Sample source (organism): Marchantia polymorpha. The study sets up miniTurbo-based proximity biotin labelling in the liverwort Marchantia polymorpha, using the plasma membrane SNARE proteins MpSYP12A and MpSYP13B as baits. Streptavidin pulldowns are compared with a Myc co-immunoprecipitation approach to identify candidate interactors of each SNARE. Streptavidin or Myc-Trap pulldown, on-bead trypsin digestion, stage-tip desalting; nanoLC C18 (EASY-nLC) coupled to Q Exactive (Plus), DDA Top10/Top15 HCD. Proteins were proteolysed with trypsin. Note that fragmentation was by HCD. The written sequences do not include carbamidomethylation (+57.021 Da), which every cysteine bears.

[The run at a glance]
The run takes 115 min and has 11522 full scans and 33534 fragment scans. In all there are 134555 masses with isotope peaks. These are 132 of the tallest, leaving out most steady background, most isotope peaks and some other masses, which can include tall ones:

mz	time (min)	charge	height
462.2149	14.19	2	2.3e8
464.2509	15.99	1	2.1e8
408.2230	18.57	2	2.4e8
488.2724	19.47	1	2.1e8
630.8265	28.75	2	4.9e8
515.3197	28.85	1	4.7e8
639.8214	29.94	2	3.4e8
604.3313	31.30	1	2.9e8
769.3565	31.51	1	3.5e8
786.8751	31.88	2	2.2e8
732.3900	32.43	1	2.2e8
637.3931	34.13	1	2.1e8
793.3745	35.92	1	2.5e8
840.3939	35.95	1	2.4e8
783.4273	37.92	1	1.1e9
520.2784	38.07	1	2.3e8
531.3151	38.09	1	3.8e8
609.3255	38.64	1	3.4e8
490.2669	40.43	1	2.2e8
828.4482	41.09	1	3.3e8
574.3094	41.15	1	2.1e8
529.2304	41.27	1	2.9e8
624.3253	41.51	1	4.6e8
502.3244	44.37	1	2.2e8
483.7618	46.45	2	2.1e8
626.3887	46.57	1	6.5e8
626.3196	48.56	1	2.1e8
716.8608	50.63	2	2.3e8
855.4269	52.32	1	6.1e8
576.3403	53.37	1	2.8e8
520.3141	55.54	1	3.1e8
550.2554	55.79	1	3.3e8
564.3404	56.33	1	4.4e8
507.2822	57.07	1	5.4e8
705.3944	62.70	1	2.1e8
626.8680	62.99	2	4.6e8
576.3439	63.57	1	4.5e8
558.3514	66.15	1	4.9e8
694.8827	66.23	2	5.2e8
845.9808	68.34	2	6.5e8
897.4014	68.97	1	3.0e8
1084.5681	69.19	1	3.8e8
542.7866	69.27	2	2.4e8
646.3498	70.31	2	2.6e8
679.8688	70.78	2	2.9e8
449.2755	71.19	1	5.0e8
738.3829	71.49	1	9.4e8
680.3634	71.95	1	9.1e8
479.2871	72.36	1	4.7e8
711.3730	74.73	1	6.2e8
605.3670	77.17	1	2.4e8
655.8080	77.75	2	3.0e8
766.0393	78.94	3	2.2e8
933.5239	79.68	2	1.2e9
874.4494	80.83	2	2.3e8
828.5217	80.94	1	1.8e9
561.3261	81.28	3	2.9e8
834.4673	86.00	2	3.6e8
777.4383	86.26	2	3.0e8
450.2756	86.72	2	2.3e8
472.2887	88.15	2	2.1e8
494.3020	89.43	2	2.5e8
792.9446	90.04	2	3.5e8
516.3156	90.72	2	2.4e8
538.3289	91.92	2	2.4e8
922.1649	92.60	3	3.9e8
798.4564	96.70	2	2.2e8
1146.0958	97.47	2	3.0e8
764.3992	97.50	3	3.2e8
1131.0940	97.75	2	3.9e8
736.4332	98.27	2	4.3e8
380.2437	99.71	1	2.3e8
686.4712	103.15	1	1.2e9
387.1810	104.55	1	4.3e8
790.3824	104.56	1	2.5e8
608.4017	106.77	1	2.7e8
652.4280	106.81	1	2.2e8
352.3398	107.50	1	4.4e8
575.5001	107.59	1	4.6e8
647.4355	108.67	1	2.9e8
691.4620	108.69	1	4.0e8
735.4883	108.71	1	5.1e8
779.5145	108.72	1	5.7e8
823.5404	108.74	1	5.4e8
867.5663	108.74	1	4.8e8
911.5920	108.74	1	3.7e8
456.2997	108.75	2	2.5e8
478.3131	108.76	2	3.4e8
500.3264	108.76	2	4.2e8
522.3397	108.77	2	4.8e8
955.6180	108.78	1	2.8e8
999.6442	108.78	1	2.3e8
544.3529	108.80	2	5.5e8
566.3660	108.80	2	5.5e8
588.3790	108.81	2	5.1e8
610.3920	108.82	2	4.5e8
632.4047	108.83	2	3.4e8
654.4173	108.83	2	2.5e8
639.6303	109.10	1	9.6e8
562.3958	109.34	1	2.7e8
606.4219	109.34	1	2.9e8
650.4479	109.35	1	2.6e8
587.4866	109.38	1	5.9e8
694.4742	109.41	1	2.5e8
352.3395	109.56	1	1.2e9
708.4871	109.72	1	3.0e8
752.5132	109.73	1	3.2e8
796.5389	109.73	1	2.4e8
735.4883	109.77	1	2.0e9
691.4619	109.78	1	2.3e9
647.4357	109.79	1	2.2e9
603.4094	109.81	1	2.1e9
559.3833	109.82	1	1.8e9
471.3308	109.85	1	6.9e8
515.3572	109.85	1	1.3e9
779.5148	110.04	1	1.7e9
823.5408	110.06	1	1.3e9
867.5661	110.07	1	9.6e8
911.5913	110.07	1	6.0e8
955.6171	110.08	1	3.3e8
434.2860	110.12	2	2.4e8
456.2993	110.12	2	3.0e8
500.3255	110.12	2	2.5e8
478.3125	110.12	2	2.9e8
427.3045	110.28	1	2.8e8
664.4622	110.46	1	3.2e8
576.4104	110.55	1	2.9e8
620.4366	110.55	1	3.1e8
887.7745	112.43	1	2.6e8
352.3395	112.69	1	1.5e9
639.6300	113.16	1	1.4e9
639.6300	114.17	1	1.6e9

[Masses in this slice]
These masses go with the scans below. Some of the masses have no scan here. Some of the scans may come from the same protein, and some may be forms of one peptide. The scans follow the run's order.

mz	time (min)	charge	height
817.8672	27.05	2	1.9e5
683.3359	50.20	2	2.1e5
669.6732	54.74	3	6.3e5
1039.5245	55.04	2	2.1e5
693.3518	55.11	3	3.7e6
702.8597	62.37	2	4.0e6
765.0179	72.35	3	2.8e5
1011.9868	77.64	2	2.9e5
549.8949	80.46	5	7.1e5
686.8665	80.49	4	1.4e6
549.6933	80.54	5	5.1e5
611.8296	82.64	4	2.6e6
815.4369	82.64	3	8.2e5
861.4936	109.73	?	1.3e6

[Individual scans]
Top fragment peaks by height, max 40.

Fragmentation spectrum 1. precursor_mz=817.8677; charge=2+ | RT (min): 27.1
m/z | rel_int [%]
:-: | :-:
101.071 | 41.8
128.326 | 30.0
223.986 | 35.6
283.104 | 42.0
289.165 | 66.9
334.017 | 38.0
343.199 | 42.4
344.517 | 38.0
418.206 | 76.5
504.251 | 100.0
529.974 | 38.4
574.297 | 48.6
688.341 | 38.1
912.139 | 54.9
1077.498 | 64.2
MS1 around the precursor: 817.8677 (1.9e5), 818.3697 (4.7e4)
Fragment matches:
ion	m/z
y2 +NR	289.165
y3 +E	418.206
y5 +GV	574.297
y6 +N	688.341
b3-NH3	283.104
Q immonium	101.071
Best hit: NGQNGSGGFQNGVENR (prob. 90%)
From: N6-adenosine-methyltransferase MT-A70-like (Mp_1g08870, A0AAF6AN33)

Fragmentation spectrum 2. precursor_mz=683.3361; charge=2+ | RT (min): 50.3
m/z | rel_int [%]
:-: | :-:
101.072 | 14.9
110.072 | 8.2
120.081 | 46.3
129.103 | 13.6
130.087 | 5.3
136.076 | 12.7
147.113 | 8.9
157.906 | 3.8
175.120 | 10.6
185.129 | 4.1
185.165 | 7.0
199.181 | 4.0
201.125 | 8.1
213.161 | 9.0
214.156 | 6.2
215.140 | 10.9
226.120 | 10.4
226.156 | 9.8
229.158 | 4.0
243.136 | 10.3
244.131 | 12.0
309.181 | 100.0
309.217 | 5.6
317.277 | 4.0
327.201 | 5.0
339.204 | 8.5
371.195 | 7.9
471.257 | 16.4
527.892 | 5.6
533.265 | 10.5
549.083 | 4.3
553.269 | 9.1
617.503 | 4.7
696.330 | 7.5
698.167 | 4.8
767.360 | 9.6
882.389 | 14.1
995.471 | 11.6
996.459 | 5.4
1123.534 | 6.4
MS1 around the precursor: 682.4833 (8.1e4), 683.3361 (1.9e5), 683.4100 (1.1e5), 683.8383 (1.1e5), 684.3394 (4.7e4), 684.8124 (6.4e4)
Fragment matches:
ion	m/z
y1 +R	175.120
y5	533.265
y6 +Y	696.330
y7 +A	767.360
y8 +D	882.389
y9 +I	995.471
y10 +Q	1123.534
b2 +LE	243.136
b3 +Q	371.195
y10-H2O^2	553.269
a2	215.140
Q immonium	101.072
Y immonium	136.076
Best hit: LEQIDAYSAEAR (prob. 99%)
From: ABC transporter domain-containing protein (AXG93_4201s1400, A0A176WB83)

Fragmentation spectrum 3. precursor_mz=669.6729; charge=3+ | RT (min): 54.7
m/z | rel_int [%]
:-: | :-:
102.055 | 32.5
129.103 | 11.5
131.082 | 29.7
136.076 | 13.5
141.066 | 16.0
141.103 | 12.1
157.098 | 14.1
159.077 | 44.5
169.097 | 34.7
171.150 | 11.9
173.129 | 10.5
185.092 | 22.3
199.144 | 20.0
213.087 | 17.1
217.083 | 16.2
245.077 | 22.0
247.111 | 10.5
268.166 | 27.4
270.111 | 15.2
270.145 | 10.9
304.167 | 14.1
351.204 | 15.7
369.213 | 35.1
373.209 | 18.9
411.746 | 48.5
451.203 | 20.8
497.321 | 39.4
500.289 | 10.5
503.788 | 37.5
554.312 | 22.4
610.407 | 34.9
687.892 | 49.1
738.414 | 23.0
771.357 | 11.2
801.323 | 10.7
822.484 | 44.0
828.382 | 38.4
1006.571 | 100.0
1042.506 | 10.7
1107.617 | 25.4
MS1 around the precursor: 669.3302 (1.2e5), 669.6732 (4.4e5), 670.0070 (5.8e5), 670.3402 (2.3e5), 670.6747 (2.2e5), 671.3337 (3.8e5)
Fragment matches:
ion	m/z
y4	497.321
y5 +I	610.407
y7 +PD	822.484
y7^2	411.746
y9 +PS	1006.571
y9^2	503.788
y10 +T	1107.617
y10^2	554.312
y13^2 +PAV	687.892
y14^2 +T	738.414
b2 +AS	159.077
b8	801.323
y1-H2O	129.103
b2-H2O	141.066
b3-H2O	270.111
a2	131.082
int. PA-CO	141.103
int. PS-CO	157.098
int. PA	169.097
int. PS	185.092
int. PD	213.087
int. SE	217.083
int. ED	245.077
int. PAV	268.166
int. TPA	270.145
int. TPAV	369.213
E immonium	102.055
Best hit: ASEDETPAVTPSPDIPRPK (prob. 99%)
From: 30S ribosomal protein S16, chloroplastic (AXG93_1175s1120, A0A176VP72)

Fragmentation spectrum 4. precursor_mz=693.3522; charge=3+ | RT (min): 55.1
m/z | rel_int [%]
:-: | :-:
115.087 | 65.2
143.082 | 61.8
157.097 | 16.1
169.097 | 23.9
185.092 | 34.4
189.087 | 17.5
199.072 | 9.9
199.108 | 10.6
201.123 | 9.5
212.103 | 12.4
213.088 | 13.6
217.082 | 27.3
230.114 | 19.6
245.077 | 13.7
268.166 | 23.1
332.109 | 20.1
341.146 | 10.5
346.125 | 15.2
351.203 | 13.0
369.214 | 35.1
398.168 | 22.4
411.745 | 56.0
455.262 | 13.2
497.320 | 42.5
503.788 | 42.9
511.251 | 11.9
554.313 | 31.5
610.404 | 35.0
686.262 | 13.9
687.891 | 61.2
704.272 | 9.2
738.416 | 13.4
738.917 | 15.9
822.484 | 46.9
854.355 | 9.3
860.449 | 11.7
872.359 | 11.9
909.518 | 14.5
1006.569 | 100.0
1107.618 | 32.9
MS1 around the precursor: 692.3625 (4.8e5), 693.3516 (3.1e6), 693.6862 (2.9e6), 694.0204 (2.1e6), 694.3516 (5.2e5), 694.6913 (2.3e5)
Relative to scan 3, the neutral mass is about 71.04 Da heavier. Recurring here: scan 3's y7, y7^2, y9, y9^2, y10, y10^2, y13^2 and y14^2. Shifted by that mass: that scan's b2 to 230.114 (b3 here), b8 to 872.359 (b9 here).
Fragment matches:
ion	m/z
y4	497.320
y5 +I	610.404
y7 +PD	822.484
y7^2	411.745
y8 +S	909.518
y8^2	455.262
y9 +P	1006.569
y9^2	503.788
y10 +T	1107.618
y10^2	554.313
y13^2 +PAV	687.891
y14^2 +T	738.416
y16^2 +DE	860.449
b2 +AA	143.082
b3 +S	230.114
b7	704.272
b9 +PA	872.359
b3-H2O	212.103
b4-H2O	341.146
b7-H2O	686.262
b9-H2O	854.355
a2	115.087
int. PS-CO	157.097
int. PA	169.097
int. PS	185.092
int. SE-CO	189.087
int. SE-H2O	199.072
int. TP	199.108
int. VT	201.123
int. PD	213.088
int. SE	217.082
int. ED	245.077
int. PAV	268.166
int. SED	332.109
int. DET	346.125
int. TPAV	369.214
y14^2 M+1	738.917
Best hit: AASEDETPAVTPSPDIPRPK (prob. 99%)
From: 30S ribosomal protein S16, chloroplastic (AXG93_1175s1120, A0A176VP72)

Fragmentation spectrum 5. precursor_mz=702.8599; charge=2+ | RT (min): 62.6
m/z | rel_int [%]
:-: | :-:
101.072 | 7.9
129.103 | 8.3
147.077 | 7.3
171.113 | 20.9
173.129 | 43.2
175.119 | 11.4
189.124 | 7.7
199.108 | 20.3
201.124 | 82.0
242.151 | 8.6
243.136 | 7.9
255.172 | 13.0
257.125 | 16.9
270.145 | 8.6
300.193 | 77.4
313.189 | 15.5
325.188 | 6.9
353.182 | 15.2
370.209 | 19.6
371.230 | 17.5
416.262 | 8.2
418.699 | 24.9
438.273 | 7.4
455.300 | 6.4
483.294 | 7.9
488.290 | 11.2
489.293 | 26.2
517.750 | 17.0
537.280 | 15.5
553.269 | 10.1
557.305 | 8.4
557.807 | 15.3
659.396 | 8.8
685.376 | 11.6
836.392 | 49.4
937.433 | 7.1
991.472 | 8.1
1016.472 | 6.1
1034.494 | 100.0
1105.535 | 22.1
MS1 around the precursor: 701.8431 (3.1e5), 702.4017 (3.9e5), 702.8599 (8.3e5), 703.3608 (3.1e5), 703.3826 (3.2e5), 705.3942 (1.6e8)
Fragment matches:
ion	m/z
y1 +R	175.119
y4 +FQS	537.280
y7 +PSD	836.392
y7^2	418.699
y8 +T	937.433
y9 +P	1034.494
y9^2	517.750
y10 +A	1105.535
y10^2	553.269
b2 +SL	201.124
b3 +V	300.193
b4 +A	371.230
a2	173.129
int. VA	171.113
int. PT	199.108
int. APT	270.145
Q immonium	101.072
Best hit: SLVAPTPSDFQSR (prob. 99%)
From: Acetolactate synthase (Mp_7g01940, A0AAF6BV84)

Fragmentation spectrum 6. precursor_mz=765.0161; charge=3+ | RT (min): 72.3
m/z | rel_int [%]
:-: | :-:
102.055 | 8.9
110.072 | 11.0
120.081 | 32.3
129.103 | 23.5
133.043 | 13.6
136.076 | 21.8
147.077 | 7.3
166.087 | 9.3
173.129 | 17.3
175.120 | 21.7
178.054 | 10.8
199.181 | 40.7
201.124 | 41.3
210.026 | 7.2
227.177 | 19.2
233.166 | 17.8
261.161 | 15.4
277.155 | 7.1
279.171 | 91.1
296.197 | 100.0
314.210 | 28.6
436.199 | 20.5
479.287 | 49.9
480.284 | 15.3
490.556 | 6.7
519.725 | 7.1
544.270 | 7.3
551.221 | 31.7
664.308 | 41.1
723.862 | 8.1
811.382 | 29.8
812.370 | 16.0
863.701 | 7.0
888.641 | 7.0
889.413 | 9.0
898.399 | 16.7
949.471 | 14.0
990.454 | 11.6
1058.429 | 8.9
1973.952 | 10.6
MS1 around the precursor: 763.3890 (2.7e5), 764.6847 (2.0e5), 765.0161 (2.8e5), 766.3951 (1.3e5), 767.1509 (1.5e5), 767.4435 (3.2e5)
Fragment matches:
ion	m/z
y1 +R	175.120
y3 +TC	436.199
y4 +D	551.221
y5 +L	664.308
y6 +F	811.382
y7 +S	898.399
y8 +C	1058.429
b2 +II	227.177
b9	949.471
a2	199.181
H immonium	110.072
F immonium	120.081
C(cam) immonium	133.043
Best hit: IIAPHTDSNLGDCSFLDTCR with an M+1 precursor (prob. 90%)
From: N6-adenosine-methyltransferase MT-A70-like (Mp_1g08870, A0AAF6AN33)

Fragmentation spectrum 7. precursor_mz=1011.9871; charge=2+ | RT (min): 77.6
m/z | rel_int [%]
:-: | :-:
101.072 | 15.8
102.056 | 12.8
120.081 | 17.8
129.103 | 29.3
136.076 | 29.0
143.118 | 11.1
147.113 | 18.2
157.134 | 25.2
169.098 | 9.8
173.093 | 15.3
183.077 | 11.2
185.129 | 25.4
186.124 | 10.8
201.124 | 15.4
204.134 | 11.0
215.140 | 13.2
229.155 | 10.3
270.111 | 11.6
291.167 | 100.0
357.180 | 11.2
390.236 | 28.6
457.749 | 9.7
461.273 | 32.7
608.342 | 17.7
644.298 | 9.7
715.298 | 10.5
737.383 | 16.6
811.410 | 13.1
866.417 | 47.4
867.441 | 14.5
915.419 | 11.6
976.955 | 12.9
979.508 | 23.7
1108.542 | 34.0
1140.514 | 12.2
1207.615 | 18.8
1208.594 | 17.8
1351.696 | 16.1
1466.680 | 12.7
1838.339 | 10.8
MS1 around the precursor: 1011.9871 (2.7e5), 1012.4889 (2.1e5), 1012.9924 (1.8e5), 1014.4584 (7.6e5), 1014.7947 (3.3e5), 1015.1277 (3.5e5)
Fragment matches:
ion	m/z
y1 +K	147.113
y2 +G	204.134
y3 +S	291.167
y4 +V	390.236
y5 +A	461.273
y6 +F	608.342
y7 +E	737.383
y8 +E	866.417
y9 +I	979.508
y10 +E	1108.542
y11 +V	1207.615
b2 +AL	185.129
b4 +GD	357.180
b10	915.419
y1-H2O	129.103
y2-H2O	186.124
b12-NH3	1140.514
a2	157.134
E immonium	102.056
F immonium	120.081
Best hit: ALGDNSNGSVEIEEFAVSGK (prob. 99%)
From: N6-adenosine-methyltransferase MT-A70-like (Mp_1g08870, A0AAF6AN33)

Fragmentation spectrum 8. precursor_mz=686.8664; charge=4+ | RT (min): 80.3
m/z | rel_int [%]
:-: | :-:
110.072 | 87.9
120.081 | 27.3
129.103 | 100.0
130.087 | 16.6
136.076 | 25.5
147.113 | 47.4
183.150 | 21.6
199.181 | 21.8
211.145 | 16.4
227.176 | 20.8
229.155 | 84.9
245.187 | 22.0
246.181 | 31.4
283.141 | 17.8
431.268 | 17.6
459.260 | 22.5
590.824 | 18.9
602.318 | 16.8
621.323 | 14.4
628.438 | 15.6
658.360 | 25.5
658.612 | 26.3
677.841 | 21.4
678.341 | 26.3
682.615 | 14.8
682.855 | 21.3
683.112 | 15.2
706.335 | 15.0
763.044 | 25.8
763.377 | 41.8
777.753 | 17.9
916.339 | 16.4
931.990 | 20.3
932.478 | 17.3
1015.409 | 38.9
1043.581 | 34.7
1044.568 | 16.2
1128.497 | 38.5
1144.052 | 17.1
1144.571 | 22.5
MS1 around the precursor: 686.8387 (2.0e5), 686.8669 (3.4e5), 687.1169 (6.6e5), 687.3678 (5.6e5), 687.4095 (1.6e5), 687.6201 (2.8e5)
Fragment matches:
ion	m/z
y1 +K	147.113
y2 +V	246.181
y6	628.438
y10	1043.581
y11^2 +H	590.824
y16^3	602.318
y17^3 +G	621.323
y19^2 +LL	1044.568
b12^2	677.841
b19^3	706.335
b21^2 +LG	1144.052
b21^3	763.044
y1-H2O	129.103
y1-NH3	130.087
y2-NH3	229.155
b3-H2O	283.141
p-NH3^4	682.615
int. PL-CO	183.150
int. LL-CO	199.181
int. PL	211.145
int. LL	227.176
H immonium	110.072
Y immonium	136.076
b12^2 M+1	678.341
b21^3 M+1	763.377
Best hit: DGKNIELLGHYNPLHGENDLGIVVK (prob. 90%)
From: 30S ribosomal protein S16, chloroplastic (AXG93_1175s1120, A0A176VP72)

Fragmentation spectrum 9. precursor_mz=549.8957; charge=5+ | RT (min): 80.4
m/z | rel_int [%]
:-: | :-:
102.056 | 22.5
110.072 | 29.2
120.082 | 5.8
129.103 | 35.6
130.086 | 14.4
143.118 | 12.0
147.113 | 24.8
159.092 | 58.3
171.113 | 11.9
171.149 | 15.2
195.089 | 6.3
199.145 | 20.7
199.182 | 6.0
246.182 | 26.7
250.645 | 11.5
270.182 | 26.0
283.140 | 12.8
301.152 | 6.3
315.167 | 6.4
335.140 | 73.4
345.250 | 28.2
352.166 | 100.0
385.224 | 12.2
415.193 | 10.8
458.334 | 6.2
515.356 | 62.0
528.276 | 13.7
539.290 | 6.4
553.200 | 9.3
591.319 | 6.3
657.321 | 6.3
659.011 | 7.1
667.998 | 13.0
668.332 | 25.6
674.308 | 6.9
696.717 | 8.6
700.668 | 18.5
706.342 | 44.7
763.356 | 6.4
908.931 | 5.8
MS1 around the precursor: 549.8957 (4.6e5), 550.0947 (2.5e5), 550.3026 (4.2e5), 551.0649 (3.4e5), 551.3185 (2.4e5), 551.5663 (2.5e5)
Fragment matches:
ion	m/z
y1 +K	147.113
y2 +V	246.182
y3 +V	345.250
y4 +I	458.334
y5 +G	515.356
y19^3	696.717
b3 +DGK	301.152
b4 +N	415.193
b5 +I	528.276
b6 +E	657.321
b10^2	539.290
b18^3	667.998
b19^3 +D	706.342
y1-H2O	129.103
y1-NH3	130.086
b3-H2O	283.140
int. GIV	270.182
E immonium	102.056
H immonium	110.072
b18^3 M+1	668.332
Best hit: DGKNIELLGHYNPLHGENDLGIVVK with an M+1 precursor (prob. 95%)
From: 30S ribosomal protein S16, chloroplastic (AXG93_1175s1120, A0A176VP72)

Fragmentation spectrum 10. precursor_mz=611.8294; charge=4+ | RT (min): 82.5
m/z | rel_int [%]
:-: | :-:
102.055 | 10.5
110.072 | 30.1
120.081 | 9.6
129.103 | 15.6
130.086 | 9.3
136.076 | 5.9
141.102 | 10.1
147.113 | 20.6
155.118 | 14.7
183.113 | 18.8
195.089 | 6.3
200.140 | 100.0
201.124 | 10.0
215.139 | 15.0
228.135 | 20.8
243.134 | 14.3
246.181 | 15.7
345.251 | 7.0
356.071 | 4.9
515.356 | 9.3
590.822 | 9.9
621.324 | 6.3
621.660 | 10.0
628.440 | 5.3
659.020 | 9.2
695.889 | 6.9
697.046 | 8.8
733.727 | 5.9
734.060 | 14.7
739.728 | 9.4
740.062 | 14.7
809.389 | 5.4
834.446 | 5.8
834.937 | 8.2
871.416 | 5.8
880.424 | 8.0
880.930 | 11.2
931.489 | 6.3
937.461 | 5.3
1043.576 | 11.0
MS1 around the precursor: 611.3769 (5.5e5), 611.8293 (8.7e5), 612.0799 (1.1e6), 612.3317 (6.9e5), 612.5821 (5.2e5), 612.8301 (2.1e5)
Relative to scan 8, the neutral mass is about 300.15 Da lighter. The peaks in common include scan 8's y1, y2, y6, y10, y11^2 and y17^3.
Fragment matches:
ion	m/z
y1 +K	147.113
y2 +V	246.181
y3 +V	345.251
y5 +GI	515.356
y6 +L	628.440
y10	1043.576
y11^2 +H	590.822
y13^2 +PL	695.889
y15^2 +YN	834.446
y17^2 +GH	931.489
y17^3	621.324
y18^3 +L	659.020
y20^3 +EL	739.728
b2 +NI	228.135
y1-H2O	129.103
y1-NH3	130.086
a2	200.140
int. GH	195.089
int. IE-CO	215.139
int. IE	243.134
E immonium	102.055
H immonium	110.072
Y immonium	136.076
y17^3 M+1	621.660
y20^3 M+1	740.062
Best hit: NIELLGHYNPLHGENDLGIVVK (prob. 99%)
From: 30S ribosomal protein S16, chloroplastic (AXG93_1175s1120, A0A176VP72)

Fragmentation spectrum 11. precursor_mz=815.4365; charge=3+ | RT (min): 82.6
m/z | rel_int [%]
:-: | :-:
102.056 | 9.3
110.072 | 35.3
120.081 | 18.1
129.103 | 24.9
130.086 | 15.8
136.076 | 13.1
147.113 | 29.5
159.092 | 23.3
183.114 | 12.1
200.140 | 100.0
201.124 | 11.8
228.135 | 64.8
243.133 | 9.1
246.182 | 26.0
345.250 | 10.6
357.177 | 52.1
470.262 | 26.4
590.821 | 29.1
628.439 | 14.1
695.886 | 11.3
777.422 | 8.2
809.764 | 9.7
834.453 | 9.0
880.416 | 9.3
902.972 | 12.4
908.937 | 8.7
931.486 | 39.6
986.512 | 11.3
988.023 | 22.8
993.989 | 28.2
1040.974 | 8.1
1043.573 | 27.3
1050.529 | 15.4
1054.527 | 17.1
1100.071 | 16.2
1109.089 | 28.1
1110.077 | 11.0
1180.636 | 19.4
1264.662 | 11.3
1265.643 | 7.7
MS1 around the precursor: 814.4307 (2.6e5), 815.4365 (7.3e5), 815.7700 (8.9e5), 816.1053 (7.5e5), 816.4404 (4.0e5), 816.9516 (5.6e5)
Same neutral mass as scan 10, at another charge and at about the same time. Recurring here: that scan's y1, y2, y3, y6, y10, y11^2, y13^2 and y17^2.
Fragment matches:
ion	m/z
y1 +K	147.113
y2 +V	246.182
y3 +V	345.250
y6 +LGI	628.439
y10	1043.573
y11 +H	1180.636
y11^2	590.821
y13^2 +PL	695.886
y16^2 +HYN	902.972
y17^2 +G	931.486
y18^2 +L	988.023
y20^2 +EL	1109.089
b2 +NI	228.135
b3 +E	357.177
b4 +L	470.262
b7 +LGH	777.422
b9 +YN	1054.527
b11 +PL	1264.662
b16^2	908.937
b18^2 +LG	993.989
b19^2 +I	1050.529
b20^2 +V	1100.071
y1-H2O	129.103
y1-NH3	130.086
a2	200.140
p-NH3^3	809.764
int. IE	243.133
E immonium	102.056
H immonium	110.072
Y immonium	136.076
Best hit: NIELLGHYNPLHGENDLGIVVK (prob. 99%)
From: 30S ribosomal protein S16, chloroplastic (AXG93_1175s1120, A0A176VP72)

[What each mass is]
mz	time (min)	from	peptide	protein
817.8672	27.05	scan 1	NGQNGSGGFQNGVENR	N6-adenosine-methyltransferase MT-A70-like (A0AAF6AN33)
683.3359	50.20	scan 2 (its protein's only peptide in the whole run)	LEQIDAYSAEAR	ABC transporter domain-containing protein (A0A176WB83) (rests on one peptide)
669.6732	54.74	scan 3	ASEDETPAVTPSPDIPRPK	30S ribosomal protein S16, chloroplastic (A0A176VP72)
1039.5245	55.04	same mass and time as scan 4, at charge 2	AASEDETPAVTPSPDIPRPK	30S ribosomal protein S16, chloroplastic (A0A176VP72)
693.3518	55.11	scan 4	AASEDETPAVTPSPDIPRPK	30S ribosomal protein S16, chloroplastic (A0A176VP72)
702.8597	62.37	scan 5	SLVAPTPSDFQSR	Acetolactate synthase (A0AAF6BV84)
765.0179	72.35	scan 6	IIAPHTDSNLGDCSFLDTCR with an M+1 precursor	N6-adenosine-methyltransferase MT-A70-like (A0AAF6AN33)
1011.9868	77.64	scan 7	ALGDNSNGSVEIEEFAVSGK	N6-adenosine-methyltransferase MT-A70-like (A0AAF6AN33)
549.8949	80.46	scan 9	DGKNIELLGHYNPLHGENDLGIVVK with an M+1 precursor	30S ribosomal protein S16, chloroplastic (A0A176VP72)
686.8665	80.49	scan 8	DGKNIELLGHYNPLHGENDLGIVVK	30S ribosomal protein S16, chloroplastic (A0A176VP72)
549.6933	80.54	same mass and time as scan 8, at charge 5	DGKNIELLGHYNPLHGENDLGIVVK	30S ribosomal protein S16, chloroplastic (A0A176VP72)
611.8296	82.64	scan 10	NIELLGHYNPLHGENDLGIVVK	30S ribosomal protein S16, chloroplastic (A0A176VP72)
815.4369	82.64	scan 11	NIELLGHYNPLHGENDLGIVVK	30S ribosomal protein S16, chloroplastic (A0A176VP72)
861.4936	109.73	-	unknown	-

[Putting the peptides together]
- Scans 1, 6 and 7: 3 peptides of N6-adenosine-methyltransferase MT-A70-like (Mp_1g08870, A0AAF6AN33). These scans cover residues 97-112, 222-241 and 472-491 of its 816 residues.
- Scans 3, 4, 8, 9, 10 and 11: 4 peptides of 30S ribosomal protein S16, chloroplastic (AXG93_1175s1120, A0A176VP72). These scans cover residues 65-84 and 118-142 of its 179 residues.